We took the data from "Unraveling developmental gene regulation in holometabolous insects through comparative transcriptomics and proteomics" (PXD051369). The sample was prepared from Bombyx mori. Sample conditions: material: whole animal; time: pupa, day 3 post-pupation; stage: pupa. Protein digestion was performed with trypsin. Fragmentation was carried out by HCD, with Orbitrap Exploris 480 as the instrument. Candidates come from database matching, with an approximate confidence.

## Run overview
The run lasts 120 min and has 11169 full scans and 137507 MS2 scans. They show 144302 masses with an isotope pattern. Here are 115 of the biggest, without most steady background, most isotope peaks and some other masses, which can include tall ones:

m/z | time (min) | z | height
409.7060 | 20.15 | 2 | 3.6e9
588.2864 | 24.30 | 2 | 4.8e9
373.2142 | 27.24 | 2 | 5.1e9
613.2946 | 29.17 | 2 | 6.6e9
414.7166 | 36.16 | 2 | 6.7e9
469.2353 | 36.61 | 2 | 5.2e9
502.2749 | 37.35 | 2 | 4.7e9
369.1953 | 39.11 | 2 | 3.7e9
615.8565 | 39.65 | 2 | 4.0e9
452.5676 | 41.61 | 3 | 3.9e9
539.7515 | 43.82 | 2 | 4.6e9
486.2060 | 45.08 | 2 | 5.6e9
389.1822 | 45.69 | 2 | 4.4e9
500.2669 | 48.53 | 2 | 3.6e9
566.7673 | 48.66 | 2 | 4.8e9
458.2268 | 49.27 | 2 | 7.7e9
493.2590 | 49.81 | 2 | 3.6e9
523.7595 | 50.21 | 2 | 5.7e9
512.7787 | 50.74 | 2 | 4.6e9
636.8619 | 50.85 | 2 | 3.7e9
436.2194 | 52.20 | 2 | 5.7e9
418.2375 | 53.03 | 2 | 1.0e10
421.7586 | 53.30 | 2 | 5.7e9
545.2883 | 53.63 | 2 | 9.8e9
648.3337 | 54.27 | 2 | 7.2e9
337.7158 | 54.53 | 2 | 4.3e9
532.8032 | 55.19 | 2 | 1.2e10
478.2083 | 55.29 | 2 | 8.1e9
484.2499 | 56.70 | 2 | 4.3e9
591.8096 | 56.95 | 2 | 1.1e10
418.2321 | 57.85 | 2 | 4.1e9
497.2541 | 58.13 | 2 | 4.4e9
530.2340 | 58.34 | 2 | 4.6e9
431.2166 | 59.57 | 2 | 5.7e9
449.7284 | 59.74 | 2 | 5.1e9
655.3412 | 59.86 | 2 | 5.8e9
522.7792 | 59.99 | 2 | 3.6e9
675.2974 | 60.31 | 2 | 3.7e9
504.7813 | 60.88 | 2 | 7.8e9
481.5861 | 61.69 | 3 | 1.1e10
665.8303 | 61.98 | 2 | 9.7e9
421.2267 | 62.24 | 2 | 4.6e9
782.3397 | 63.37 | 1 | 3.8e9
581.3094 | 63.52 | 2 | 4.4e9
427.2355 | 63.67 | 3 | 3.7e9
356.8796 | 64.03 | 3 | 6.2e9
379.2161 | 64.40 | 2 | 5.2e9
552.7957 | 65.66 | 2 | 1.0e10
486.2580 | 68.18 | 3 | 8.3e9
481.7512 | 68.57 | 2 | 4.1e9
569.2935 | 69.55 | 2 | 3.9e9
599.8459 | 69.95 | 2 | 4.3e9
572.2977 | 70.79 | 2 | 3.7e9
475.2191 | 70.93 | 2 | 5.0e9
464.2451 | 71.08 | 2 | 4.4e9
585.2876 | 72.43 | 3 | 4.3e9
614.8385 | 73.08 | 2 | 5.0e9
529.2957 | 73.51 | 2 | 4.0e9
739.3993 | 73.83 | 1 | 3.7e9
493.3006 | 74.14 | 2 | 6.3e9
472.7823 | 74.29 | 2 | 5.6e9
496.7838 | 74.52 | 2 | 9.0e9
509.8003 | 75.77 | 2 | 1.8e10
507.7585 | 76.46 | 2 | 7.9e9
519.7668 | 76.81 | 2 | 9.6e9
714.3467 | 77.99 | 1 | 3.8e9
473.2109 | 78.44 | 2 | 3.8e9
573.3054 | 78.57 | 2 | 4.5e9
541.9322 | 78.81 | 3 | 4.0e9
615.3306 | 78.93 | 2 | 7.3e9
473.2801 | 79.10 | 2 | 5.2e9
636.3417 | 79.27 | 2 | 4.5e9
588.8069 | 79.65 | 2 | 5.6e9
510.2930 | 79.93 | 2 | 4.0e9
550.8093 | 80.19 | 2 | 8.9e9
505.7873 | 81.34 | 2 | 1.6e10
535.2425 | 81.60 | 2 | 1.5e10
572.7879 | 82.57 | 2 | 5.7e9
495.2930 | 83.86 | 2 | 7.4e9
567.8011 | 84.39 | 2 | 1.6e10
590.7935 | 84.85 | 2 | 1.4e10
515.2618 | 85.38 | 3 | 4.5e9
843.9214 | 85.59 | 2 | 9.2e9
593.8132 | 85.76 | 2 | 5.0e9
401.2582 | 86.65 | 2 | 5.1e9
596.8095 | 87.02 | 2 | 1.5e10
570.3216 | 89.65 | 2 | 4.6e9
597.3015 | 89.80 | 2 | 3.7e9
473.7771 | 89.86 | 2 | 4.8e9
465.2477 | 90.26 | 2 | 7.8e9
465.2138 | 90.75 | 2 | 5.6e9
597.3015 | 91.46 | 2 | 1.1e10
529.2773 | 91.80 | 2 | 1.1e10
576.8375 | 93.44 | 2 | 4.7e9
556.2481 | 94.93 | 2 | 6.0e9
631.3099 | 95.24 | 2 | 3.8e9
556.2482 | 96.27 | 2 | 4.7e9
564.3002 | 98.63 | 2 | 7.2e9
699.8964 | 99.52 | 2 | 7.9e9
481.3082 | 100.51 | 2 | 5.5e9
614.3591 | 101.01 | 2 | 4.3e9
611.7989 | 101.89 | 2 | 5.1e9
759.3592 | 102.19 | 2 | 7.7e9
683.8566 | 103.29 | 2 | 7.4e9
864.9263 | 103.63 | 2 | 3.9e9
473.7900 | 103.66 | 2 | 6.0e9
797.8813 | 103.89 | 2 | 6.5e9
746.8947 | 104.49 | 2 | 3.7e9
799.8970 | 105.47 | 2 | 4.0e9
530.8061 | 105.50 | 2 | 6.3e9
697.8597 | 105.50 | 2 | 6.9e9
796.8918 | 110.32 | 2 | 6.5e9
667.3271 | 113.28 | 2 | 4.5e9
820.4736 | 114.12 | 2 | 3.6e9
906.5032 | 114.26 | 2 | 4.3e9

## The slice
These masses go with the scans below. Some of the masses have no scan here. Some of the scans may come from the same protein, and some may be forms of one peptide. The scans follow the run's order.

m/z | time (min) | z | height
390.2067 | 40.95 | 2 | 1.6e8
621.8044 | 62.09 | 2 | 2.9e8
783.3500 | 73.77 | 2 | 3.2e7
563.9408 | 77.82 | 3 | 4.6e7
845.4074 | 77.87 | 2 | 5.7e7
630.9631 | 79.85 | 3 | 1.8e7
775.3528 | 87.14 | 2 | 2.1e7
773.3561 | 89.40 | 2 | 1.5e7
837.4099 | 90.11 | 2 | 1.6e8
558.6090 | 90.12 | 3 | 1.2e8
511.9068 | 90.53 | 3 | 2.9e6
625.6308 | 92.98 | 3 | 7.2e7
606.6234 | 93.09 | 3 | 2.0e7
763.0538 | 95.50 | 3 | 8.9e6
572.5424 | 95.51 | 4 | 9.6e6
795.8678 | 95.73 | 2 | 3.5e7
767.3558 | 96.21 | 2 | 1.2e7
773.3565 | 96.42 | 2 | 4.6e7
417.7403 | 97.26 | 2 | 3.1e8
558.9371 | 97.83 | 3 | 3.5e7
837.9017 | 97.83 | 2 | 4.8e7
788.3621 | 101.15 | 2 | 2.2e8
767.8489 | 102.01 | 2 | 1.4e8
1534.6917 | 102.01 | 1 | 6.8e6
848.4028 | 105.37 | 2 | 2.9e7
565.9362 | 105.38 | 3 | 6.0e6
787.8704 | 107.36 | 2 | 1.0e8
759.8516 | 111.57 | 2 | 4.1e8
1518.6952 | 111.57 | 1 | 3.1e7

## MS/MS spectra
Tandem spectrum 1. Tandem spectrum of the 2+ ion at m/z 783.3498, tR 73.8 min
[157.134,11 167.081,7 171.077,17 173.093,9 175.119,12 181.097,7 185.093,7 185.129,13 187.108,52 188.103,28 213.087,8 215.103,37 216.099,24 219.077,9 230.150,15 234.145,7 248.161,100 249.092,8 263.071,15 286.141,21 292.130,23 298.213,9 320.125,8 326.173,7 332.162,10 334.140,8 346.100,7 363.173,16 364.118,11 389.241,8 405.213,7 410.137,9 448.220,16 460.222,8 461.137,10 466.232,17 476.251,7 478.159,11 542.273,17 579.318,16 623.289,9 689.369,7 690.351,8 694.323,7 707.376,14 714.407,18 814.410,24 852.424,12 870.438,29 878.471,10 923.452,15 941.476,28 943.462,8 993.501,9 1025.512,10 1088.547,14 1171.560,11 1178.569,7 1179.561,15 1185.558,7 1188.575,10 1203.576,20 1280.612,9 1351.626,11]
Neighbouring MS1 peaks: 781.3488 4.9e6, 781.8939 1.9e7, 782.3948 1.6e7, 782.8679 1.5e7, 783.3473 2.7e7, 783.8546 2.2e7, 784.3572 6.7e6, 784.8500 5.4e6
Peptide: NTM[+15.9949]DFAYQLW[+31.9898]TK
Est. probability: 0.90
Labelled peaks:
* 248.161 = y2
* 466.232 = y3
* 579.318 = y4
* 707.376 = y5
* 870.438 = y6
* 941.476 = y7
* 1088.547 = y8
* 1203.576 = y9
* 216.099 = b2
* 478.159 = b4
* 230.150 = y2-H2O
* 448.220 = y3-H2O
* 689.369 = y5-H2O
* 690.351 = y5-NH3
* 852.424 = y6-H2O
* 1185.558 = y9-H2O
* 461.137 = b4-NH3
* 188.103 = a2
* 249.092 = int. TM[+15.9949]
* 263.071 = int. M[+15.9949]D
* 292.130 = int. YQ
* 320.125 = int. W[+31.9898]T
* 332.162 = int. LW[+31.9898]
* 334.140 = int. DFA
* 364.118 = int. TM[+15.9949]D
* 405.213 = int. YQL
* 410.137 = int. M[+15.9949]DF
* 460.222 = int. QLW[+31.9898]
* 476.251 = int. AYQL
* 623.289 = int. YQLW[+31.9898]

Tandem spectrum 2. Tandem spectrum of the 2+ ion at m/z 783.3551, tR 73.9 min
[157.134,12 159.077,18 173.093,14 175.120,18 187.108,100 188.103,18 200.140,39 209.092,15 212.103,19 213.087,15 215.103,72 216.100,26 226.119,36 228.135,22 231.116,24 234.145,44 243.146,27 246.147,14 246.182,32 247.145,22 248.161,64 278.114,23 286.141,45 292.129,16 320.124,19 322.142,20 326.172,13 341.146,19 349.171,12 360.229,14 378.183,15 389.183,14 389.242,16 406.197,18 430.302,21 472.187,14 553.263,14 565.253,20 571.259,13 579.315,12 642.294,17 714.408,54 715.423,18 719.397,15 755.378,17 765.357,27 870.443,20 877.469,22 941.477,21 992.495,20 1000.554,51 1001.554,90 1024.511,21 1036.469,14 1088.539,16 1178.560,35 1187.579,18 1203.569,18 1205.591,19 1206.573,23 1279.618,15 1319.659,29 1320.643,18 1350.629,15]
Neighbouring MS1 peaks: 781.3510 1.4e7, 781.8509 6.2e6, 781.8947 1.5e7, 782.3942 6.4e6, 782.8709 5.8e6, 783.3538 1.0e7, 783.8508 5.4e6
Peptide: NTM[+15.9949]DFAYQLW[+31.9898]TK
Est. probability: 0.40
Labelled peaks:
* 248.161 = y2
* 579.315 = y4
* 870.443 = y6
* 941.477 = y7
* 1088.539 = y8
* 1203.569 = y9
* 1350.629 = y10
* 216.100 = b2
* 188.103 = a2

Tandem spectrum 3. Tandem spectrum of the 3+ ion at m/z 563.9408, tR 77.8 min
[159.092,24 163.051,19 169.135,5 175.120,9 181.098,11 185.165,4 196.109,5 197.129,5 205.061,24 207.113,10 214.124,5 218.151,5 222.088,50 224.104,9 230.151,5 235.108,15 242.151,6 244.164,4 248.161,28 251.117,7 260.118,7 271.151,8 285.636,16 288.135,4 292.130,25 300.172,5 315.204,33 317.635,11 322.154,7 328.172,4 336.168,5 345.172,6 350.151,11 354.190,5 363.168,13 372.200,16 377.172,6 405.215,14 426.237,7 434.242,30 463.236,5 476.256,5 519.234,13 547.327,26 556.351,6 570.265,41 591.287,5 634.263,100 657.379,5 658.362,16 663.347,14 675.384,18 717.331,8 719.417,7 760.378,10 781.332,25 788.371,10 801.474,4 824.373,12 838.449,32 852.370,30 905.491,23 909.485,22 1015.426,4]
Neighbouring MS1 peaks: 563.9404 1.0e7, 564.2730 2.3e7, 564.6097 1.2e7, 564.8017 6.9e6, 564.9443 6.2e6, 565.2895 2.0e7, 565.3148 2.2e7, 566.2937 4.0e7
Peptide: RNTM[+15.9949]DFAYQLWTK
Est. probability: 0.99
Labelled peaks:
* 248.161 = y2
* 434.242 = y3
* 547.327 = y4
* 675.384 = y5
* 838.449 = y6
* 909.485 = y7
* 271.151 = b2
* 372.200 = b3
* 519.234 = b4
* 260.118 = b4++
* 634.263 = b5
* 317.635 = b5++
* 781.332 = b6
* 852.370 = b7
* 1015.426 = b8
* 230.151 = y2-H2O
* 657.379 = y5-H2O
* 658.362 = y5-NH3
* 354.190 = b3-H2O
* 251.117 = b4-H2O++
* 570.265 = b5-CH4SO
* 717.331 = b6-CH4SO
* 788.371 = b7-CH4SO
* 824.373 = a7
* 207.113 = int. AY-CO
* 235.108 = int. AY
* 242.151 = int. QL
* 288.135 = int. WT
* 292.130 = int. YQ
* 300.172 = int. LW
* 363.168 = int. AYQ
* 405.215 = int. YQL
* 159.092 = imm W

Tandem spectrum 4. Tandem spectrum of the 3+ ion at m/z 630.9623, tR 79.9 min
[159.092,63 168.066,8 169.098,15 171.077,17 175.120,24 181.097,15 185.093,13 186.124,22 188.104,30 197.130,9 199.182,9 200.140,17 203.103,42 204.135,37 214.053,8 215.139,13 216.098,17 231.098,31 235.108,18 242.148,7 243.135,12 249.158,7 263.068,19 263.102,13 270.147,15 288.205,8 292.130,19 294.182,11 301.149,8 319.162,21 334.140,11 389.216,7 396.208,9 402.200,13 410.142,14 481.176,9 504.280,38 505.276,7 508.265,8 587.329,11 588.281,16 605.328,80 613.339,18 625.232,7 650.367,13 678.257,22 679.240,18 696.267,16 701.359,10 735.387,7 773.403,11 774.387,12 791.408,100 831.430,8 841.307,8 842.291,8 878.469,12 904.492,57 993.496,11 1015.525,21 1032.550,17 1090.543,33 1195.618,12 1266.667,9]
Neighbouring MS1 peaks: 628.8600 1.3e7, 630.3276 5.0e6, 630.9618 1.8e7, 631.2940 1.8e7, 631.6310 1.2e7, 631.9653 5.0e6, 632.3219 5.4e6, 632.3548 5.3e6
Against scan 1, the neutral mass is about 325.18 Da heavier. Recurring here: scan 1's b2. Moved by the same mass: that scan's y3 to 791.408 (y6 here), y4 to 904.492 (y7 here), y5 to 1032.550 (y8 here), y6 to 1195.618 (y9 here).
Peptide: NTM[+15.9949]DFAYQLWTK[+57.0215]DGK
Est. probability: 0.75
Labelled peaks:
* 204.135 = y2
* 319.162 = y3
* 504.280 = y4
* 605.328 = y5
* 791.408 = y6
* 396.208 = y6++
* 904.492 = y7
* 1032.550 = y8
* 1195.618 = y9
* 216.098 = b2
* 625.232 = b5
* 696.267 = b6
* 186.124 = y2-H2O
* 301.149 = y3-H2O
* 773.403 = y6-H2O
* 774.387 = y6-NH3
* 1015.525 = y8-NH3
* 508.265 = y8-NH3++
* 678.257 = b6-H2O
* 679.240 = b6-NH3
* 188.104 = a2
* 235.108 = int. AY
* 263.102 = int. DF
* 292.130 = int. YQ
* 334.140 = int. DFA
* 402.200 = int. TK[+57.0215]D
* 410.142 = int. M[+15.9949]DF
* 481.176 = int. M[+15.9949]DFA
* 588.281 = int. WTK[+57.0215]D
* 159.092 = imm W

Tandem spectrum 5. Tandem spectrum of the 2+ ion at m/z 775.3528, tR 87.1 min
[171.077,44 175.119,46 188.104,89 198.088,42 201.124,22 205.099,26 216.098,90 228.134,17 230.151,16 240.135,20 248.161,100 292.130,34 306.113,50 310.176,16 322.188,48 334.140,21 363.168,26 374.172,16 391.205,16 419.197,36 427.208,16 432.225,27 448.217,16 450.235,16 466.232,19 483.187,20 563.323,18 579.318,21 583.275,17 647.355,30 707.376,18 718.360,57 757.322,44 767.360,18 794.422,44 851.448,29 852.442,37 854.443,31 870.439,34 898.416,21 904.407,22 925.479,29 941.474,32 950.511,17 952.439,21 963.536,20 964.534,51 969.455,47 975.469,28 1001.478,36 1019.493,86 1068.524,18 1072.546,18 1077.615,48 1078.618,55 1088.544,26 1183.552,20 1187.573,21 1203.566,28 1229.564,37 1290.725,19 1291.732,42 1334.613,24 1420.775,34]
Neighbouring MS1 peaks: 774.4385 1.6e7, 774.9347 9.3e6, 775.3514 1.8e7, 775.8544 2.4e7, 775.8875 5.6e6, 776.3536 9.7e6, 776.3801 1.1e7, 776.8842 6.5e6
Compared with scan 1, this peptide measures about 15.99 Da lighter. Shared peaks include that scan's y2, y3, y4, y5, y6, y7, y8 and y9.
Peptide: NTMDFAYQLW[+31.9898]TK
Est. probability: 0.90
Labelled peaks:
* 248.161 = y2
* 466.232 = y3
* 579.318 = y4
* 707.376 = y5
* 870.439 = y6
* 941.474 = y7
* 1088.544 = y8
* 1203.566 = y9
* 1334.613 = y10
* 216.098 = b2
* 230.151 = y2-H2O
* 448.217 = y3-H2O
* 427.208 = y6-NH3++
* 198.088 = b2-H2O
* 188.104 = a2
* 334.140 = int. DFA
* 363.168 = int. AYQ

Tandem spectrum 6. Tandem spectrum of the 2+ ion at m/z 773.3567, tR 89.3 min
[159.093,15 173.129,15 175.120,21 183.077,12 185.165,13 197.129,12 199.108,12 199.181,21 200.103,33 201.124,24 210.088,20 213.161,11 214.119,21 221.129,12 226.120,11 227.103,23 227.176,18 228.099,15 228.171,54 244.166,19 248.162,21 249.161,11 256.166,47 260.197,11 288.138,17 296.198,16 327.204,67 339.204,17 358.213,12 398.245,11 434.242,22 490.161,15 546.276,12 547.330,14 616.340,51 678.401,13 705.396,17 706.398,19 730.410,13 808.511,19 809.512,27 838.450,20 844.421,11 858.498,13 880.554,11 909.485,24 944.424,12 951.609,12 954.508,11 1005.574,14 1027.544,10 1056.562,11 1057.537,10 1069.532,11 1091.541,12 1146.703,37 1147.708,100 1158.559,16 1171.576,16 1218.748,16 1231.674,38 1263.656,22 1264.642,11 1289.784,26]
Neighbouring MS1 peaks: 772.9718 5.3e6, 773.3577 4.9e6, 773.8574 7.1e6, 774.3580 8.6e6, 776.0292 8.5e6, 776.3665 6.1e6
Peptide: [+27.9949]-NTMDFAYQLWTK
Est. probability: 0.35
Labelled peaks:
* 248.162 = y2
* 434.242 = y3
* 547.330 = y4
* 838.450 = y6
* 909.485 = y7
* 1056.562 = y8
* 1171.576 = y9
* 490.161 = b4
* 159.093 = imm W

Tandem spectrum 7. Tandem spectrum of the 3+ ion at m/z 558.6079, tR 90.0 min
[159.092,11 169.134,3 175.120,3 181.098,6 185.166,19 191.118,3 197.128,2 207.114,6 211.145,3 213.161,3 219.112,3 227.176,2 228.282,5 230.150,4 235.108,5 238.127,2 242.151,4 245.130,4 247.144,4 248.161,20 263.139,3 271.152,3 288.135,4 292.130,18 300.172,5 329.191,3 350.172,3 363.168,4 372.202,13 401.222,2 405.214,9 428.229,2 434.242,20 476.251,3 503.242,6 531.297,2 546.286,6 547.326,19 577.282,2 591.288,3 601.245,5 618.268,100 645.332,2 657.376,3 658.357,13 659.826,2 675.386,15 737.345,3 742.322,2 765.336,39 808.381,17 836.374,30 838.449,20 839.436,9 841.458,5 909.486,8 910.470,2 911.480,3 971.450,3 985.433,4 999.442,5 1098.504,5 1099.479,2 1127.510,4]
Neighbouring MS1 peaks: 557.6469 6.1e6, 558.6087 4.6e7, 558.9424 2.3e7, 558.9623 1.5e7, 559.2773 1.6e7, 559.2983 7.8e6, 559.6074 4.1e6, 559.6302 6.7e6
Compared with scan 3, this peptide measures about 16.00 Da lighter. The peaks in common include that scan's b2, b3, y2, y3, y4, y5, y6 and y7. Shifted by that mass: that scan's b4 to 503.242, b5 to 618.268, b6 to 765.336, b7 to 836.374, b8 to 999.442.
Peptide: RNTMDFAYQLWTK
Est. probability: 0.99
Labelled peaks:
* 248.161 = y2
* 434.242 = y3
* 547.326 = y4
* 675.386 = y5
* 838.449 = y6
* 909.486 = y7
* 271.152 = b2
* 372.202 = b3
* 503.242 = b4
* 618.268 = b5
* 765.336 = b6
* 836.374 = b7
* 999.442 = b8
* 230.150 = y2-H2O
* 657.376 = y5-H2O
* 658.357 = y5-NH3
* 329.191 = y5-H2O++
* 601.245 = b5-NH3
* 737.345 = a6
* 808.381 = a7
* 971.450 = a8
* 191.118 = int. FA-CO
* 207.114 = int. AY-CO
* 219.112 = int. FA
* 235.108 = int. AY
* 242.151 = int. QL
* 288.135 = int. WT
* 292.130 = int. YQ
* 300.172 = int. LW
* 363.168 = int. AYQ
* 401.222 = int. LWT
* 405.214 = int. YQL
* 428.229 = int. QLW
* 476.251 = int. AYQL
* 159.092 = imm W

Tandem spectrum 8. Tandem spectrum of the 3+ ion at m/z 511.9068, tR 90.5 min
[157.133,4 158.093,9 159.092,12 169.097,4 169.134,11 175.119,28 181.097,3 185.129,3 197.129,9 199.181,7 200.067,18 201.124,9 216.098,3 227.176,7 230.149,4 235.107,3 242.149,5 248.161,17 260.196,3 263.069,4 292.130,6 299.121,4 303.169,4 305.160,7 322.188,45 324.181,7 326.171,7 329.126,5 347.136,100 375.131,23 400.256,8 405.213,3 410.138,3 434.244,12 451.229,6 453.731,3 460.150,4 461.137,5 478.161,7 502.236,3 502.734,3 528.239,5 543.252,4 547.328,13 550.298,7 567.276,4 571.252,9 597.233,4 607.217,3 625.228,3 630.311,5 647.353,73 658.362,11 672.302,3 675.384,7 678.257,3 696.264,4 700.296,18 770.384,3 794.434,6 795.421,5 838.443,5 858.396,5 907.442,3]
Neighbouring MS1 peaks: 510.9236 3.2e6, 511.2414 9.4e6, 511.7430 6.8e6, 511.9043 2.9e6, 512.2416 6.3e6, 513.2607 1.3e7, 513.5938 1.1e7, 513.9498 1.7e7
Against scan 1, this peptide measures about 31.99 Da lighter. The peaks in common include scan 1's b2, b4 and y2. Shifted by that mass: that scan's y3 to 434.244, y4 to 547.328, y5 to 675.384, y6 to 838.443.
Peptide: NTM[+15.9949]DFAYQLWTK
Est. probability: 0.99
Labelled peaks:
* 248.161 = y2
* 434.244 = y3
* 547.328 = y4
* 675.384 = y5
* 838.443 = y6
* 216.098 = b2
* 478.161 = b4
* 625.228 = b5
* 696.264 = b6
* 230.149 = y2-H2O
* 658.362 = y5-NH3
* 460.150 = b4-H2O
* 461.137 = b4-NH3
* 607.217 = b5-H2O
* 678.257 = b6-H2O
* 597.233 = a5
* 159.092 = imm W

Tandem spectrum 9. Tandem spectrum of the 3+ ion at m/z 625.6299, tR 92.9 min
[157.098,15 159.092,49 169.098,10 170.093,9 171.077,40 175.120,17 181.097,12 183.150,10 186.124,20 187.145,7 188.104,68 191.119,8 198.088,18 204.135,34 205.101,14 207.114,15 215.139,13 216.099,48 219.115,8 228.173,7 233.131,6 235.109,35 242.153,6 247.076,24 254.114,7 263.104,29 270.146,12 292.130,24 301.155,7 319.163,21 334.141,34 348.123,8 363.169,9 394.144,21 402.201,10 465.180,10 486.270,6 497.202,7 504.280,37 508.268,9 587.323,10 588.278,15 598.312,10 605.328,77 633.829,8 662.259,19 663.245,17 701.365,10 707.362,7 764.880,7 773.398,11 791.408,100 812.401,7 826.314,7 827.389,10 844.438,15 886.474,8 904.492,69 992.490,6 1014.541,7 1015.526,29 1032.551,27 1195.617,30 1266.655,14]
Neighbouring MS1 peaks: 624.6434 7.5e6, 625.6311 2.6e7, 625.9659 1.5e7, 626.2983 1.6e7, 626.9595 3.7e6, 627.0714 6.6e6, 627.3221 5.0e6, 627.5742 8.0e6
Relative to scan 5, this peptide measures about 325.18 Da heavier. Shared peaks include scan 5's b2. Moved by the same mass: scan 5's y3 to 791.408 (y6 here), y4 to 904.492 (y7 here), y5 to 1032.551 (y8 here), y6 to 1195.617 (y9 here), y7 to 1266.655 (y10 here).
Peptide: NTMDFAYQLWTK[+57.0215]DGK
Est. probability: 0.75
Labelled peaks:
* 204.135 = y2
* 319.163 = y3
* 504.280 = y4
* 605.328 = y5
* 791.408 = y6
* 904.492 = y7
* 1032.551 = y8
* 1195.617 = y9
* 598.312 = y9++
* 1266.655 = y10
* 633.829 = y10++
* 707.362 = y11++
* 764.880 = y12++
* 216.099 = b2
* 186.124 = y2-H2O
* 301.155 = y3-H2O
* 486.270 = y4-H2O
* 587.323 = y5-H2O
* 773.398 = y6-H2O
* 886.474 = y7-H2O
* 1014.541 = y8-H2O
* 1015.526 = y8-NH3
* 508.268 = y8-NH3++
* 198.088 = b2-H2O
* 662.259 = b6-H2O
* 663.245 = b6-NH3
* 826.314 = b7-NH3
* 188.104 = a2
* 191.119 = int. FA-CO
* 207.114 = int. AY-CO
* 219.115 = int. FA
* 235.109 = int. AY
* 242.153 = int. QL
* 247.076 = int. MD
* 263.104 = int. DF
* 292.130 = int. YQ
* 334.141 = int. DFA
* 348.123 = int. TMD
* 363.169 = int. AYQ
* 394.144 = int. MDF
* 402.201 = int. TK[+57.0215]D
* 465.180 = int. MDFA
* 497.202 = int. DFAY
* 588.278 = int. WTK[+57.0215]D
* 159.092 = imm W

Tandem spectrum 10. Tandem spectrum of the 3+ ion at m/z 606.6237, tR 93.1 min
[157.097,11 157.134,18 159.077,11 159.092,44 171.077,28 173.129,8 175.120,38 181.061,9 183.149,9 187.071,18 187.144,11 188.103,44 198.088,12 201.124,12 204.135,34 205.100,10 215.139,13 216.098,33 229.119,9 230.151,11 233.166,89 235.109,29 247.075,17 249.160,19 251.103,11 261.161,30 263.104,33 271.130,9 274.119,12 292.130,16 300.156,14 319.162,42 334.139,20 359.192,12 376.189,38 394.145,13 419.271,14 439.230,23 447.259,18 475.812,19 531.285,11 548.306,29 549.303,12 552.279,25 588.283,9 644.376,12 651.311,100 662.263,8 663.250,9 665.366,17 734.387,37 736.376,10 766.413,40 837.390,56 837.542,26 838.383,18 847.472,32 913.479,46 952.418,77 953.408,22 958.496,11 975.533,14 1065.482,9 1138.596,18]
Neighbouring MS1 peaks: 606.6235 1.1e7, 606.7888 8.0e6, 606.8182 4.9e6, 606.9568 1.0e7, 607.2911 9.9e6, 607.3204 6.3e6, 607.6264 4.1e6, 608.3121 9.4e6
Relative to scan 5, this peptide measures about 268.16 Da heavier. Shared peaks include scan 5's b2. Shifted by that mass: scan 5's y3 to 734.387 (y6 here), y4 to 847.472 (y7 here), y5 to 975.533 (y8 here), y6 to 1138.596 (y9 here).
Peptide: NTMDFAYQLWTKDGK
Est. probability: 0.99
Labelled peaks:
* 204.135 = y2
* 319.162 = y3
* 447.259 = y4
* 548.306 = y5
* 734.387 = y6
* 847.472 = y7
* 975.533 = y8
* 1138.596 = y9
* 216.098 = b2
* 531.285 = y5-NH3
* 958.496 = y8-NH3
* 198.088 = b2-H2O
* 662.263 = b6-H2O
* 663.250 = b6-NH3
* 188.103 = a2
* 334.139 = int. DFA
* 394.145 = int. MDF
* 159.092 = imm W
Further peaks fit a co-eluting peptide: FLDWPDYTR (2+, m/z 606.79): y1 175.120, b2 261.161, b3 376.189, y3 439.230, y5 651.311, y6 837.390, y7 952.418

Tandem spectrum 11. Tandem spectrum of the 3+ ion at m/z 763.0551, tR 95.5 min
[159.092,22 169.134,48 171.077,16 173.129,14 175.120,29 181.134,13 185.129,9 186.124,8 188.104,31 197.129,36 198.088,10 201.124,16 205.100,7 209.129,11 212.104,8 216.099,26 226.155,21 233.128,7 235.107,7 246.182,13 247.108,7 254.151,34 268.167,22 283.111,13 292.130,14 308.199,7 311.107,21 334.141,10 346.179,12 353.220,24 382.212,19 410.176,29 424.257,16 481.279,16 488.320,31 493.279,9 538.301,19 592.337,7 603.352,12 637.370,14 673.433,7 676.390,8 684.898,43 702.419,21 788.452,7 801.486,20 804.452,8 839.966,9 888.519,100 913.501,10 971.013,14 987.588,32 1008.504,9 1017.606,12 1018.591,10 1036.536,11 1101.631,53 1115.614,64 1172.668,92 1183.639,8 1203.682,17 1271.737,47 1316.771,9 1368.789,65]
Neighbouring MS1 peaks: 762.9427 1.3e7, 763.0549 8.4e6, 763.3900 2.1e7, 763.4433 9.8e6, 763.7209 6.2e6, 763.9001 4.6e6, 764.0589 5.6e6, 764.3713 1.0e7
Compared with scan 10, this peptide measures about 469.29 Da heavier. Recurring here: that scan's b2. Moved by the same mass: that scan's y2 to 673.433 (y6 here), y3 to 788.452 (y7 here), y5 to 1017.606 (y9 here), y6 to 1203.682 (y10 here), y7 to 1316.771 (y11 here).
Peptide: NTMDFAYQLWTKDGKEIVK
Est. probability: 0.99
Labelled peaks:
* 246.182 = y2
* 673.433 = y6
* 788.452 = y7
* 1017.606 = y9
* 1203.682 = y10
* 1316.771 = y11
* 804.452 = y13++
* 839.966 = y14++
* 913.501 = y15++
* 971.013 = y16++
* 1036.536 = y17++
* 216.099 = b2
* 198.088 = b2-H2O
* 188.104 = a2
* 159.092 = imm W

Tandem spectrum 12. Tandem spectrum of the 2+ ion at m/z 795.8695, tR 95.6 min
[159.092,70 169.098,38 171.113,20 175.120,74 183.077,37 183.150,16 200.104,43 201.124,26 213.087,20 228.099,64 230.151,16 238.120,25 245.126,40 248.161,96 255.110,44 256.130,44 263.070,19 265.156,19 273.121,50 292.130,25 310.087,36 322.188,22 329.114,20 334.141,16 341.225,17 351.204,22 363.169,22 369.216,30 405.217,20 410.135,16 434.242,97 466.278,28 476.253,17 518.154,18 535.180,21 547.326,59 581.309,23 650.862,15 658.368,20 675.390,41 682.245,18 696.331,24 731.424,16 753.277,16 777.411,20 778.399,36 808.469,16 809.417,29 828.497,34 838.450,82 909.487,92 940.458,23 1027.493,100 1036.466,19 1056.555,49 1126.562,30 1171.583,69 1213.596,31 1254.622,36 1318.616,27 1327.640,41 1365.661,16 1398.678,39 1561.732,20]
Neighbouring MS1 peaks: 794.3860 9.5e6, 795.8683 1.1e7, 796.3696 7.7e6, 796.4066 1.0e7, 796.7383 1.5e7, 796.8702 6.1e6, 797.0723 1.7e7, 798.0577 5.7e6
Relative to scan 8, this peptide measures about 57.03 Da heavier. Recurring here: that scan's y2, y3, y4, y5 and y6. Shifted by that mass: that scan's b2 to 273.121, b4 to 535.180.
Peptide: [+57.0215]-NTM[+15.9949]DFAYQLWTK
Est. probability: 0.65
Labelled peaks:
* 248.161 = y2
* 434.242 = y3
* 547.326 = y4
* 675.390 = y5
* 838.450 = y6
* 909.487 = y7
* 1056.555 = y8
* 1171.583 = y9
* 1318.616 = y10
* 273.121 = b2
* 535.180 = b4
* 230.151 = y2-H2O
* 1254.622 = y10-CH4SO
* 255.110 = b2-H2O
* 518.154 = b4-NH3
* 245.126 = a2
* 263.070 = int. M[+15.9949]D
* 292.130 = int. YQ
* 334.141 = int. DFA
* 363.169 = int. AYQ
* 405.217 = int. YQL
* 476.253 = int. AYQL
* 159.092 = imm W

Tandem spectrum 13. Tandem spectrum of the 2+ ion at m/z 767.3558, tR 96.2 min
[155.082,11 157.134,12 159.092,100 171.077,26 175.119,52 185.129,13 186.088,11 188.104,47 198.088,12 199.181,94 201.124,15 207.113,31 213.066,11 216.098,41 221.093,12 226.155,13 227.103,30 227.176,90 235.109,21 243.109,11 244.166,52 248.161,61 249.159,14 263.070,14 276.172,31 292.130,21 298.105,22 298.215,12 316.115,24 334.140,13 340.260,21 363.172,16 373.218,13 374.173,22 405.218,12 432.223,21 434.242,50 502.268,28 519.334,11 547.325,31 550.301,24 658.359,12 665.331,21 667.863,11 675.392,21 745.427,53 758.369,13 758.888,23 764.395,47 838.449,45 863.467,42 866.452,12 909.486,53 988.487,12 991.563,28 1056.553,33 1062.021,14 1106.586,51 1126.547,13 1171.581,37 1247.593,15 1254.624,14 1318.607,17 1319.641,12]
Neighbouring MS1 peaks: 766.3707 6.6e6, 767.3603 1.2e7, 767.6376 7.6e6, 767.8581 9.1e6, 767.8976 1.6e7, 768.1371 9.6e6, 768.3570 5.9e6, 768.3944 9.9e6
The same neutral mass as scan 8, at another charge, but 6 min later. The peaks in common include scan 8's b2, y2, y3, y4 and y6.
Peptide: NTM[+15.9949]DFAYQLWTK
Est. probability: 0.99
Labelled peaks:
* 248.161 = y2
* 434.242 = y3
* 547.325 = y4
* 838.449 = y6
* 909.486 = y7
* 1056.553 = y8
* 1171.581 = y9
* 1318.607 = y10
* 216.098 = b2
* 658.359 = y5-NH3
* 1254.624 = y10-CH4SO
* 198.088 = b2-H2O
* 188.104 = a2
* 334.140 = int. DFA
* 159.092 = imm W

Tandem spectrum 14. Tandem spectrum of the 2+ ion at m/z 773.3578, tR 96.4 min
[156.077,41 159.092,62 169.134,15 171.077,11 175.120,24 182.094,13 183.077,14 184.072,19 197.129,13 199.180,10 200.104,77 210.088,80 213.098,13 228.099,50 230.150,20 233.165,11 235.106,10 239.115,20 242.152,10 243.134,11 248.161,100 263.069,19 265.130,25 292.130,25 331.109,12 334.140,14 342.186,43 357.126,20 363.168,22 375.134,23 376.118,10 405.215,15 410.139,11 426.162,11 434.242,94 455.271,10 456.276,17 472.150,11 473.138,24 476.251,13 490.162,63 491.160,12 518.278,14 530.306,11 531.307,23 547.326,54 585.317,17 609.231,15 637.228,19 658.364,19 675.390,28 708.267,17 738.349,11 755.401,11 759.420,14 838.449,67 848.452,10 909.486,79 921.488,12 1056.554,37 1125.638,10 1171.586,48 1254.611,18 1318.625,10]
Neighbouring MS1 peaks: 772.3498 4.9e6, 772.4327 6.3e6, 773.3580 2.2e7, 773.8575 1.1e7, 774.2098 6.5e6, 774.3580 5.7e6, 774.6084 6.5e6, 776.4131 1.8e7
Compared with scan 8, this peptide measures about 12.00 Da heavier. The peaks in common include that scan's y2, y3, y4, y5 and y6. Moved by the same mass: that scan's b4 to 490.162, b5 to 637.228, b6 to 708.267.
Peptide: [+27.9949]-NTMDFAYQLWTK
Est. probability: 0.85
Labelled peaks:
* 248.161 = y2
* 434.242 = y3
* 547.326 = y4
* 675.390 = y5
* 838.449 = y6
* 909.486 = y7
* 1056.554 = y8
* 1171.586 = y9
* 375.134 = b3
* 490.162 = b4
* 637.228 = b5
* 708.267 = b6
* 230.150 = y2-H2O
* 658.364 = y5-NH3
* 357.126 = b3-H2O
* 472.150 = b4-H2O
* 473.138 = b4-NH3
* 242.152 = int. QL
* 292.130 = int. YQ
* 334.140 = int. DFA
* 363.168 = int. AYQ
* 405.215 = int. YQL
* 476.251 = int. AYQL
* 159.092 = imm W

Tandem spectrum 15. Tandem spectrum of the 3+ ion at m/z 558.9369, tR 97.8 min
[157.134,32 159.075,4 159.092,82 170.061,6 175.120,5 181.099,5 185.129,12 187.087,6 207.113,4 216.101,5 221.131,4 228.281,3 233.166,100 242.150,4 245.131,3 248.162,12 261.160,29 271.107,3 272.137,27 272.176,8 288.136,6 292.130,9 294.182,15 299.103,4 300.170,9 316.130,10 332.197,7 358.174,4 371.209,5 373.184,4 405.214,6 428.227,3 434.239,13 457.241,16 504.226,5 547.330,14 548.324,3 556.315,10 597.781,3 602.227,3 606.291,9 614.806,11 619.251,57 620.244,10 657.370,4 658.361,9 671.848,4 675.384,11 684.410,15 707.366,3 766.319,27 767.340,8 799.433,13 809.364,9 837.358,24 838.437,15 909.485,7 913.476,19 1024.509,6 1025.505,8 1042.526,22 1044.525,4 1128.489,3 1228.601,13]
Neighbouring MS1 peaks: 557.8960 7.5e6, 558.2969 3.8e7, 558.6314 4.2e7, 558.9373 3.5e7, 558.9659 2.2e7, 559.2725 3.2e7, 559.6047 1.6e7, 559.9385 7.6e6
Relative to scan 7, this peptide measures about 0.99 Da heavier. The peaks in common include scan 7's y2, y3, y4, y5, y6 and y7. Shifted by that mass: that scan's b2 to 272.137, b3 to 373.184, b4 to 504.226, b5 to 619.251, b6 to 766.319.
Peptide: RN[+0.9840]TMDFAYQLWTK
Est. probability: 0.99
Labelled peaks:
* 248.162 = y2
* 434.239 = y3
* 547.330 = y4
* 675.384 = y5
* 838.437 = y6
* 909.485 = y7
* 272.137 = b2
* 373.184 = b3
* 504.226 = b4
* 619.251 = b5
* 766.319 = b6
* 837.358 = b7
* 1128.489 = b9
* 657.370 = y5-H2O
* 658.361 = y5-NH3
* 602.227 = b5-NH3
* 809.364 = a7
* 405.214 = int. YQL
* 428.227 = int. QLW
* 159.092 = imm W

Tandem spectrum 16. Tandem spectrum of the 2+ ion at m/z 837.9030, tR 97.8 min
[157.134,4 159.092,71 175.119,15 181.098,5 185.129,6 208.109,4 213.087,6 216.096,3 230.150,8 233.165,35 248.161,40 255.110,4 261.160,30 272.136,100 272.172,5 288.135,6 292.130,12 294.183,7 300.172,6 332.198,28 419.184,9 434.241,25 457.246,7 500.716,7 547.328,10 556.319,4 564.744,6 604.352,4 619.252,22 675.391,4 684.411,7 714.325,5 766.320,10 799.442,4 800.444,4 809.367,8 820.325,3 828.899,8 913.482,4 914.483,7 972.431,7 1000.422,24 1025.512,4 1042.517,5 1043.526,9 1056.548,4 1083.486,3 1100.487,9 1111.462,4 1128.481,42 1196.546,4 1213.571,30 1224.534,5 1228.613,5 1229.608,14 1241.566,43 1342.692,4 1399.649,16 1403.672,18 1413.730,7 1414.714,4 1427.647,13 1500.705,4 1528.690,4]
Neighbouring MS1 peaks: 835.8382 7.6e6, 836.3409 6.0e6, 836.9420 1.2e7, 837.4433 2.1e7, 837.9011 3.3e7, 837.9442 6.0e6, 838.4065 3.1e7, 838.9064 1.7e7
Same neutral mass as scan 15, in a different charge state and at about the same time. Recurring here: that scan's b2, b5, b6, b9, y2, y3, y4 and y5.
Peptide: RN[+0.9840]TMDFAYQLWTK
Est. probability: 0.99
Labelled peaks:
* 248.161 = y2
* 434.241 = y3
* 547.328 = y4
* 675.391 = y5
* 1056.548 = y8
* 1403.672 = y11
* 272.136 = b2
* 619.252 = b5
* 766.320 = b6
* 419.184 = b7++
* 1000.422 = b8
* 500.716 = b8++
* 1128.481 = b9
* 564.744 = b9++
* 1241.566 = b10
* 1427.647 = b11
* 714.325 = b11++
* 1528.690 = b12
* 230.150 = y2-H2O
* 255.110 = b2-NH3
* 820.325 = b7-NH3
* 1111.462 = b9-NH3
* 1224.534 = b10-NH3
* 972.431 = a8
* 1100.487 = a9
* 1213.571 = a10
* 1399.649 = a11
* 1500.705 = a12
* 828.899 = parent-H2O++
* 288.135 = int. WT
* 292.130 = int. YQ
* 300.172 = int. LW
* 159.092 = imm W

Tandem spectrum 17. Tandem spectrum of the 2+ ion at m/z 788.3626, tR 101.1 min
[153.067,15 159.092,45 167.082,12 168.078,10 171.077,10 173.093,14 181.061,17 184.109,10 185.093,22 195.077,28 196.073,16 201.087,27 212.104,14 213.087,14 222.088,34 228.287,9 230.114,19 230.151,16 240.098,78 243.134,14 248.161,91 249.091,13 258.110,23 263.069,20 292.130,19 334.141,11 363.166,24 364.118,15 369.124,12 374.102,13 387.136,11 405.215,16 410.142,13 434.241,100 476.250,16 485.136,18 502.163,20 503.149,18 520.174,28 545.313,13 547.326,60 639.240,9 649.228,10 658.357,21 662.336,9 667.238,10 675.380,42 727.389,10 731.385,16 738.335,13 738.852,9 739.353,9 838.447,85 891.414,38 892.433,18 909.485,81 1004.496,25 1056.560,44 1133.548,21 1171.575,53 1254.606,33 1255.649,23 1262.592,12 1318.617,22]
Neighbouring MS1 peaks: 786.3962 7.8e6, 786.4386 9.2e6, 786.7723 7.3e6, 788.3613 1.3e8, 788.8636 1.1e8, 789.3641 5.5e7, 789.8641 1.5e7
Relative to scan 8, the neutral mass is about 42.01 Da heavier. The peaks in common include scan 8's y2, y3, y4, y5 and y6. Moved by the same mass: that scan's b2 to 258.110, b4 to 520.174, b5 to 667.238.
Peptide: [+42.0106]-NTM[+15.9949]DFAYQLWTK
Est. probability: 0.75
Labelled peaks:
* 248.161 = y2
* 434.241 = y3
* 547.326 = y4
* 675.380 = y5
* 838.447 = y6
* 909.485 = y7
* 1056.560 = y8
* 1171.575 = y9
* 1318.617 = y10
* 258.110 = b2
* 520.174 = b4
* 667.238 = b5
* 230.151 = y2-H2O
* 658.357 = y5-NH3
* 240.098 = b2-H2O
* 387.136 = b3-H2O
* 502.163 = b4-H2O
* 503.149 = b4-NH3
* 649.228 = b5-H2O
* 230.114 = a2
* 249.091 = int. TM[+15.9949]
* 263.069 = int. M[+15.9949]D
* 292.130 = int. YQ
* 334.141 = int. DFA
* 363.166 = int. AYQ
* 364.118 = int. TM[+15.9949]D
* 405.215 = int. YQL
* 410.142 = int. M[+15.9949]DF
* 476.250 = int. AYQL
* 159.092 = imm W

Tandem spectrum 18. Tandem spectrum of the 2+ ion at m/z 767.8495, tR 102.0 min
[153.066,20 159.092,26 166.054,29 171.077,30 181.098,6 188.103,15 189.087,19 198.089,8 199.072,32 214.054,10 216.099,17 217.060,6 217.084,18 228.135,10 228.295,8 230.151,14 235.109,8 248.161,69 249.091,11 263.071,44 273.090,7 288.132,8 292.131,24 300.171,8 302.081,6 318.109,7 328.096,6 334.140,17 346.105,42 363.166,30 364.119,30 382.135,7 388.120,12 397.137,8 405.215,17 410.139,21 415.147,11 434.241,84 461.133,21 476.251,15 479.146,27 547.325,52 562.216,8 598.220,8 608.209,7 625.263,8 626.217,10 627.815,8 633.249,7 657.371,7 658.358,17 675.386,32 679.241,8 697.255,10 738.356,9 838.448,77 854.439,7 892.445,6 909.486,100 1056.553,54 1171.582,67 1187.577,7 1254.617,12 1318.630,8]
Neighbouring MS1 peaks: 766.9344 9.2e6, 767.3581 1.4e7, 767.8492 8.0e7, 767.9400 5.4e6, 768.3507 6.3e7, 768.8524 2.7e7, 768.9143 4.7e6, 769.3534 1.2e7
Against scan 8, this peptide measures about 0.99 Da heavier. Recurring here: scan 8's y2, y3, y4, y5 and y6. Shifted by that mass: that scan's b2 to 217.084, b4 to 479.146, b5 to 626.217, b6 to 697.255.
Peptide: N[+0.9840]TM[+15.9949]DFAYQLWTK
Est. probability: 0.99
Labelled peaks:
* 248.161 = y2
* 434.241 = y3
* 547.325 = y4
* 675.386 = y5
* 838.448 = y6
* 909.486 = y7
* 1056.553 = y8
* 1171.582 = y9
* 1318.630 = y10
* 217.084 = b2
* 364.119 = b3
* 479.146 = b4
* 626.217 = b5
* 697.255 = b6
* 230.151 = y2-H2O
* 657.371 = y5-H2O
* 658.358 = y5-NH3
* 1254.617 = y10-CH4SO
* 199.072 = b2-H2O
* 346.105 = b3-H2O
* 415.147 = b4-CH4SO
* 461.133 = b4-H2O
* 562.216 = b5-CH4SO
* 608.209 = b5-H2O
* 633.249 = b6-CH4SO
* 679.241 = b6-H2O
* 189.087 = a2
* 598.220 = a5
* 235.109 = int. AY
* 249.091 = int. TM[+15.9949]
* 263.071 = int. M[+15.9949]D
* 292.131 = int. YQ
* 300.171 = int. LW
* 334.140 = int. DFA
* 363.166 = int. AYQ
* 405.215 = int. YQL
* 410.139 = int. M[+15.9949]DF
* 476.251 = int. AYQL
* 159.092 = imm W

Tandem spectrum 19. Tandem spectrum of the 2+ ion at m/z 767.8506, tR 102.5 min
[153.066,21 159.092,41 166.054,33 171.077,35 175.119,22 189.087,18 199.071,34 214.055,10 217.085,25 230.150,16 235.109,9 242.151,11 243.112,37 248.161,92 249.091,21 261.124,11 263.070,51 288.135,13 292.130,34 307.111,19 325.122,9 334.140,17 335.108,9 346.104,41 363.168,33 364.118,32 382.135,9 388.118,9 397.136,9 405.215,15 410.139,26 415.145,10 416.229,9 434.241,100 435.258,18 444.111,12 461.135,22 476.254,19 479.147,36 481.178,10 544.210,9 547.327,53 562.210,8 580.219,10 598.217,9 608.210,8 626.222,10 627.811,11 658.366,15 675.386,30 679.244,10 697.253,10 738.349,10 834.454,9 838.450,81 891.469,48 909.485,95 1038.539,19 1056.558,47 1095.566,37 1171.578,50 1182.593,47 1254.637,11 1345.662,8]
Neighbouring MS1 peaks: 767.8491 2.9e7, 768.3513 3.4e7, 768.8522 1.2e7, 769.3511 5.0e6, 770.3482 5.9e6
Same precursor as scan 18. Recurring here: that scan's y2, y3, y4, y5, y6, y7, y8 and y9.
Peptide: N[+0.9840]TM[+15.9949]DFAYQLWTK
Est. probability: 0.99
Labelled peaks:
* 248.161 = y2
* 434.241 = y3
* 547.327 = y4
* 675.386 = y5
* 838.450 = y6
* 909.485 = y7
* 1056.558 = y8
* 1171.578 = y9
* 217.085 = b2
* 364.118 = b3
* 479.147 = b4
* 626.222 = b5
* 697.253 = b6
* 230.150 = y2-H2O
* 416.229 = y3-H2O
* 658.366 = y5-NH3
* 891.469 = y7-H2O
* 1038.539 = y8-H2O
* 199.071 = b2-H2O
* 346.104 = b3-H2O
* 415.145 = b4-CH4SO
* 461.135 = b4-H2O
* 608.210 = b5-H2O
* 679.244 = b6-H2O
* 189.087 = a2
* 598.217 = a5
* 235.109 = int. AY
* 242.151 = int. QL
* 249.091 = int. TM[+15.9949]
* 263.070 = int. M[+15.9949]D
* 288.135 = int. WT
* 292.130 = int. YQ
* 334.140 = int. DFA
* 363.168 = int. AYQ
* 405.215 = int. YQL
* 410.139 = int. M[+15.9949]DF
* 476.254 = int. AYQL
* 481.178 = int. M[+15.9949]DFA
* 159.092 = imm W

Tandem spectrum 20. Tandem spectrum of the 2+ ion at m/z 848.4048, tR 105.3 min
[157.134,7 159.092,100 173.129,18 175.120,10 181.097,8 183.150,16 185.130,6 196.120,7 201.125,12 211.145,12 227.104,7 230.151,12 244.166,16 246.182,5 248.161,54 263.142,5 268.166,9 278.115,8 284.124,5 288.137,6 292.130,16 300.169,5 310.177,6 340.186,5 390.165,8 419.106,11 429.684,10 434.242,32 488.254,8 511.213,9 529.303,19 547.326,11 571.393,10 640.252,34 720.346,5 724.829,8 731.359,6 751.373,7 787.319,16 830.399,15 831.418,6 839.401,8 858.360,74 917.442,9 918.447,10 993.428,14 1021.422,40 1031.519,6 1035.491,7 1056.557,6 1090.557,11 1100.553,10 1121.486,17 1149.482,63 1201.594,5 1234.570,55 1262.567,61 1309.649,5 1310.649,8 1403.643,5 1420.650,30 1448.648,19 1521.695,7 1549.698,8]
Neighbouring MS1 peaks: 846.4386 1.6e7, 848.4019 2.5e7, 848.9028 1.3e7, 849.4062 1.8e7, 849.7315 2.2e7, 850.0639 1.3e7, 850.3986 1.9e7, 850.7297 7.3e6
Against scan 7, this peptide measures about 21.99 Da heavier. Recurring here: that scan's y2, y3 and y4. Shifted by that mass: that scan's b5 to 640.252, b6 to 787.319, b7 to 858.360, b8 to 1021.422.
Peptide: RNTMDFAYQLWTK and a sodium ion in place of a proton (+21.982 Da), position not fixed by the fragments
Est. probability: 0.90
Labelled peaks:
* 248.161 = y2
* 434.242 = y3
* 547.326 = y4
* 1056.557 = y8
* 640.252 = b5
* 787.319 = b6
* 858.360 = b7
* 429.684 = b7++
* 1021.422 = b8
* 511.213 = b8++
* 1149.482 = b9
* 1262.567 = b10
* 1448.648 = b11
* 724.829 = b11++
* 1549.698 = b12
* 230.151 = y2-H2O
* 1521.695 = y12-H2O
* 993.428 = a8
* 1121.486 = a9
* 1234.570 = a10
* 1420.650 = a11
* 839.401 = parent-H2O++
* 288.137 = int. WT
* 292.130 = int. YQ
* 159.092 = imm W

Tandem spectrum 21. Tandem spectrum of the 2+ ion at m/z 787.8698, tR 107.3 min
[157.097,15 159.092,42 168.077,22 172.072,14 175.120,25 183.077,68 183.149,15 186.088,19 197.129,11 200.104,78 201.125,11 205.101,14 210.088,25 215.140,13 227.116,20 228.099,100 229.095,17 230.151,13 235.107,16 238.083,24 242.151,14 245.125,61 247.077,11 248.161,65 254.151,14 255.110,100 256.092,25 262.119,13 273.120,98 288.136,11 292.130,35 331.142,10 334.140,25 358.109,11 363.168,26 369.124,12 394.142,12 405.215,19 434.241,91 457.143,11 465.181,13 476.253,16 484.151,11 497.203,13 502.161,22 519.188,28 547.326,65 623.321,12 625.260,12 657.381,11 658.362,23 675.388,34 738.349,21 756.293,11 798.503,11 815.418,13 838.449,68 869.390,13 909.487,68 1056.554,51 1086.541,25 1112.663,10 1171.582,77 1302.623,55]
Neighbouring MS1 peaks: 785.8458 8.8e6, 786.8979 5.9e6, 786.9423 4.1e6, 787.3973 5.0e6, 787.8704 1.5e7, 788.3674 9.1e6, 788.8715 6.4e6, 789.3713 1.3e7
Against scan 14, this peptide measures about 29.02 Da heavier. Shared peaks include scan 14's y2, y3, y4, y5, y6, y7, y8 and y9. Moved by the same mass: scan 14's b4 to 519.188.
Peptide: [+57.0215]-NTMDFAYQLWTK
Est. probability: 0.85
Labelled peaks:
* 248.161 = y2
* 434.241 = y3
* 547.326 = y4
* 675.388 = y5
* 838.449 = y6
* 909.487 = y7
* 1056.554 = y8
* 1171.582 = y9
* 1302.623 = y10
* 172.072 = b1
* 273.120 = b2
* 519.188 = b4
* 230.151 = y2-H2O
* 658.362 = y5-NH3
* 255.110 = b2-H2O
* 256.092 = b2-NH3
* 502.161 = b4-NH3
* 245.125 = a2
* 235.107 = int. AY
* 242.151 = int. QL
* 247.077 = int. MD
* 288.136 = int. WT
* 292.130 = int. YQ
* 334.140 = int. DFA
* 363.168 = int. AYQ
* 394.142 = int. MDF
* 405.215 = int. YQL
* 465.181 = int. MDFA
* 476.253 = int. AYQL
* 497.203 = int. DFAY
* 159.092 = imm W

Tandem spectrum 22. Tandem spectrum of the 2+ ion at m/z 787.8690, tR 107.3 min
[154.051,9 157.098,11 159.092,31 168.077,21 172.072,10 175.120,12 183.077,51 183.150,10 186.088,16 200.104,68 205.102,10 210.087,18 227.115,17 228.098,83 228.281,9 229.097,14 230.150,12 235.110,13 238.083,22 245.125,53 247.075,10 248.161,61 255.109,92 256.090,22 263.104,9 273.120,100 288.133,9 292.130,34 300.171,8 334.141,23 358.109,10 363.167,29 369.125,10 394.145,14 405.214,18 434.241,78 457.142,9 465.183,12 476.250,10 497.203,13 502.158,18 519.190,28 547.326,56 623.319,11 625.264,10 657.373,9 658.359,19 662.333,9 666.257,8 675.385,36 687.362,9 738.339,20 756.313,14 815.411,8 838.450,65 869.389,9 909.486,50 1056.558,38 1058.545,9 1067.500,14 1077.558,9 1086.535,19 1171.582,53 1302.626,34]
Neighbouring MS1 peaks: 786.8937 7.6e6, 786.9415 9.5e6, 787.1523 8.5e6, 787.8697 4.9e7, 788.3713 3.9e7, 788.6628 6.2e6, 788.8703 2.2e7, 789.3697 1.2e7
The same precursor as scan 21 and at about the same time. Shared peaks include scan 21's y3, y4, y5, y6, y7, y8, y9 and y10.
Peptide: [+57.0215]-NTMDFAYQLWTK
Est. probability: 0.85
Labelled peaks:
* 248.161 = y2
* 434.241 = y3
* 547.326 = y4
* 675.385 = y5
* 838.450 = y6
* 909.486 = y7
* 1056.558 = y8
* 1171.582 = y9
* 1302.626 = y10
* 172.072 = b1
* 273.120 = b2
* 519.190 = b4
* 666.257 = b5
* 230.150 = y2-H2O
* 657.373 = y5-H2O
* 658.359 = y5-NH3
* 255.109 = b2-H2O
* 502.158 = b4-NH3
* 245.125 = a2
* 235.110 = int. AY
* 247.075 = int. MD
* 263.104 = int. DF
* 288.133 = int. WT
* 292.130 = int. YQ
* 300.171 = int. LW
* 334.141 = int. DFA
* 363.167 = int. AYQ
* 394.145 = int. MDF
* 405.214 = int. YQL
* 465.183 = int. MDFA
* 476.250 = int. AYQL
* 497.203 = int. DFAY
* 159.092 = imm W

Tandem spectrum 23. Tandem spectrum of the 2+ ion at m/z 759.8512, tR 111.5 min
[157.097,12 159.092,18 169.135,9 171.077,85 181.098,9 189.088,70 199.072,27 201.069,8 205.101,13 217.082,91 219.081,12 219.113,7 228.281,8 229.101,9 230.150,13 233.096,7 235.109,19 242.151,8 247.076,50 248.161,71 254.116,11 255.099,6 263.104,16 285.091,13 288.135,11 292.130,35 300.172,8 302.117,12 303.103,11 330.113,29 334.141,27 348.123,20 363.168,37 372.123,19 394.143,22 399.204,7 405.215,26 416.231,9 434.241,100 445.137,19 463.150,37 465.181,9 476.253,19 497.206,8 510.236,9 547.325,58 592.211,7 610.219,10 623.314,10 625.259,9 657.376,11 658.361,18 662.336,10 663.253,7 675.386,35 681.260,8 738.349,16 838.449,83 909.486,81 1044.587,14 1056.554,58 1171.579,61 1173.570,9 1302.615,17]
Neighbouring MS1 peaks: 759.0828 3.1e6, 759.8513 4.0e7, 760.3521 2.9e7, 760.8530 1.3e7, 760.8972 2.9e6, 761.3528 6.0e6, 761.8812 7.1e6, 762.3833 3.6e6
Relative to scan 18, the neutral mass is about 16.00 Da lighter. The peaks in common include that scan's y2, y3, y4, y5, y6, y7, y8 and y9. Moved by the same mass: scan 18's b3 to 348.123, b4 to 463.150, b5 to 610.219, b6 to 681.260, y10 to 1302.615.
Peptide: N[+0.9840]TMDFAYQLWTK
Est. probability: 0.99
Labelled peaks:
* 248.161 = y2
* 434.241 = y3
* 547.325 = y4
* 675.386 = y5
* 838.449 = y6
* 909.486 = y7
* 1056.554 = y8
* 1171.579 = y9
* 1302.615 = y10
* 217.082 = b2
* 348.123 = b3
* 463.150 = b4
* 610.219 = b5
* 681.260 = b6
* 230.150 = y2-H2O
* 416.231 = y3-H2O
* 657.376 = y5-H2O
* 658.361 = y5-NH3
* 199.072 = b2-H2O
* 330.113 = b3-H2O
* 445.137 = b4-H2O
* 592.211 = b5-H2O
* 189.088 = a2
* 205.101 = int. TM-CO
* 219.081 = int. MD-CO
* 219.113 = int. FA
* 233.096 = int. TM
* 235.109 = int. AY
* 242.151 = int. QL
* 247.076 = int. MD
* 263.104 = int. DF
* 288.135 = int. WT
* 292.130 = int. YQ
* 300.172 = int. LW
* 334.141 = int. DFA
* 363.168 = int. AYQ
* 394.143 = int. MDF
* 405.215 = int. YQL
* 465.181 = int. MDFA
* 476.253 = int. AYQL
* 497.206 = int. DFAY
* 510.236 = int. FAYQ
* 159.092 = imm W

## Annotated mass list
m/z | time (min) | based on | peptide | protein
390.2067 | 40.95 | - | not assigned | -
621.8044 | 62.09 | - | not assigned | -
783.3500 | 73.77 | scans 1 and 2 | NTM[+15.9949]DFAYQLW[+31.9898]TK | Low molecular mass lipoprotein PBMHP-6 (P09334)
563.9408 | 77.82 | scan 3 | RNTM[+15.9949]DFAYQLWTK | Low molecular mass lipoprotein PBMHP-6 (P09334)
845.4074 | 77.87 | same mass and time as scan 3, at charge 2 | RNTM[+15.9949]DFAYQLWTK | Low molecular mass lipoprotein PBMHP-6 (P09334)
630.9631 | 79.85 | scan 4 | NTM[+15.9949]DFAYQLWTK[+57.0215]DGK (uncertain) | Low molecular mass lipoprotein PBMHP-6 (P09334), if the peptide is right
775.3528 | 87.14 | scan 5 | NTMDFAYQLW[+31.9898]TK | Low molecular mass lipoprotein PBMHP-6 (P09334)
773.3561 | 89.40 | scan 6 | [+27.9949]-NTMDFAYQLWTK (only a guess) | Low molecular mass lipoprotein PBMHP-6 (P09334), if the peptide is right
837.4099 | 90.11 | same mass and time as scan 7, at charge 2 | RNTMDFAYQLWTK | Low molecular mass lipoprotein PBMHP-6 (P09334)
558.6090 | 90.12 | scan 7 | RNTMDFAYQLWTK | Low molecular mass lipoprotein PBMHP-6 (P09334)
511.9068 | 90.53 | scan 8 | NTM[+15.9949]DFAYQLWTK | Low molecular mass lipoprotein PBMHP-6 (P09334)
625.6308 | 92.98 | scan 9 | NTMDFAYQLWTK[+57.0215]DGK (uncertain) | Low molecular mass lipoprotein PBMHP-6 (P09334), if the peptide is right
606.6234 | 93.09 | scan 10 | NTMDFAYQLWTKDGK | Low molecular mass lipoprotein PBMHP-6 (P09334)
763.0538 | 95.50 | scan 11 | NTMDFAYQLWTKDGKEIVK | Low molecular mass lipoprotein PBMHP-6 (P09334)
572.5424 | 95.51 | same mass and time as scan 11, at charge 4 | NTMDFAYQLWTKDGKEIVK | Low molecular mass lipoprotein PBMHP-6 (P09334)
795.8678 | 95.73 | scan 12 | [+57.0215]-NTM[+15.9949]DFAYQLWTK (uncertain) | Low molecular mass lipoprotein PBMHP-6 (P09334), if the peptide is right
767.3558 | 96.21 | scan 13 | NTM[+15.9949]DFAYQLWTK | Low molecular mass lipoprotein PBMHP-6 (P09334)
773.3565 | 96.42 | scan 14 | [+27.9949]-NTMDFAYQLWTK | Low molecular mass lipoprotein PBMHP-6 (P09334)
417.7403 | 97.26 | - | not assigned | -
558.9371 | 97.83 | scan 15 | RN[+0.9840]TMDFAYQLWTK | Low molecular mass lipoprotein PBMHP-6 (P09334)
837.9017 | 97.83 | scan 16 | RN[+0.9840]TMDFAYQLWTK | Low molecular mass lipoprotein PBMHP-6 (P09334)
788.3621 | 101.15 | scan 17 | [+42.0106]-NTM[+15.9949]DFAYQLWTK (uncertain) | Low molecular mass lipoprotein PBMHP-6 (P09334), if the peptide is right
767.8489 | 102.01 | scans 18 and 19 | N[+0.9840]TM[+15.9949]DFAYQLWTK | Low molecular mass lipoprotein PBMHP-6 (P09334)
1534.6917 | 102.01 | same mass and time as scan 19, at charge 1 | N[+0.9840]TM[+15.9949]DFAYQLWTK | Low molecular mass lipoprotein PBMHP-6 (P09334)
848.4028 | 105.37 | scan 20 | RNTMDFAYQLWTK with a sodium ion in place of a proton (+21.982 Da) (unlocalised) | Low molecular mass lipoprotein PBMHP-6 (P09334)
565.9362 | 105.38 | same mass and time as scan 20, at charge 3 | RNTMDFAYQLWTK + a sodium ion in place of a proton (+21.982 Da) (site open) | Low molecular mass lipoprotein PBMHP-6 (P09334)
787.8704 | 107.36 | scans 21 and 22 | [+57.0215]-NTMDFAYQLWTK | Low molecular mass lipoprotein PBMHP-6 (P09334)
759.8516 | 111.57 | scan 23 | N[+0.9840]TMDFAYQLWTK | Low molecular mass lipoprotein PBMHP-6 (P09334)
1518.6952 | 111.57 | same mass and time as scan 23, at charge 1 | N[+0.9840]TMDFAYQLWTK | Low molecular mass lipoprotein PBMHP-6 (P09334)

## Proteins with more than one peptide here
- Scans 1, 3, 5, 7, 8, 10, 11, 13, 14, 15, 16, 18, 19, 20, 21, 22 and 23: 4 peptides of Low molecular mass lipoprotein PBMHP-6 (P09334). These scans cover residues 74-93 of its 256 residues. Scans 2, 4, 6, 9, 12 and 17 may belong here too.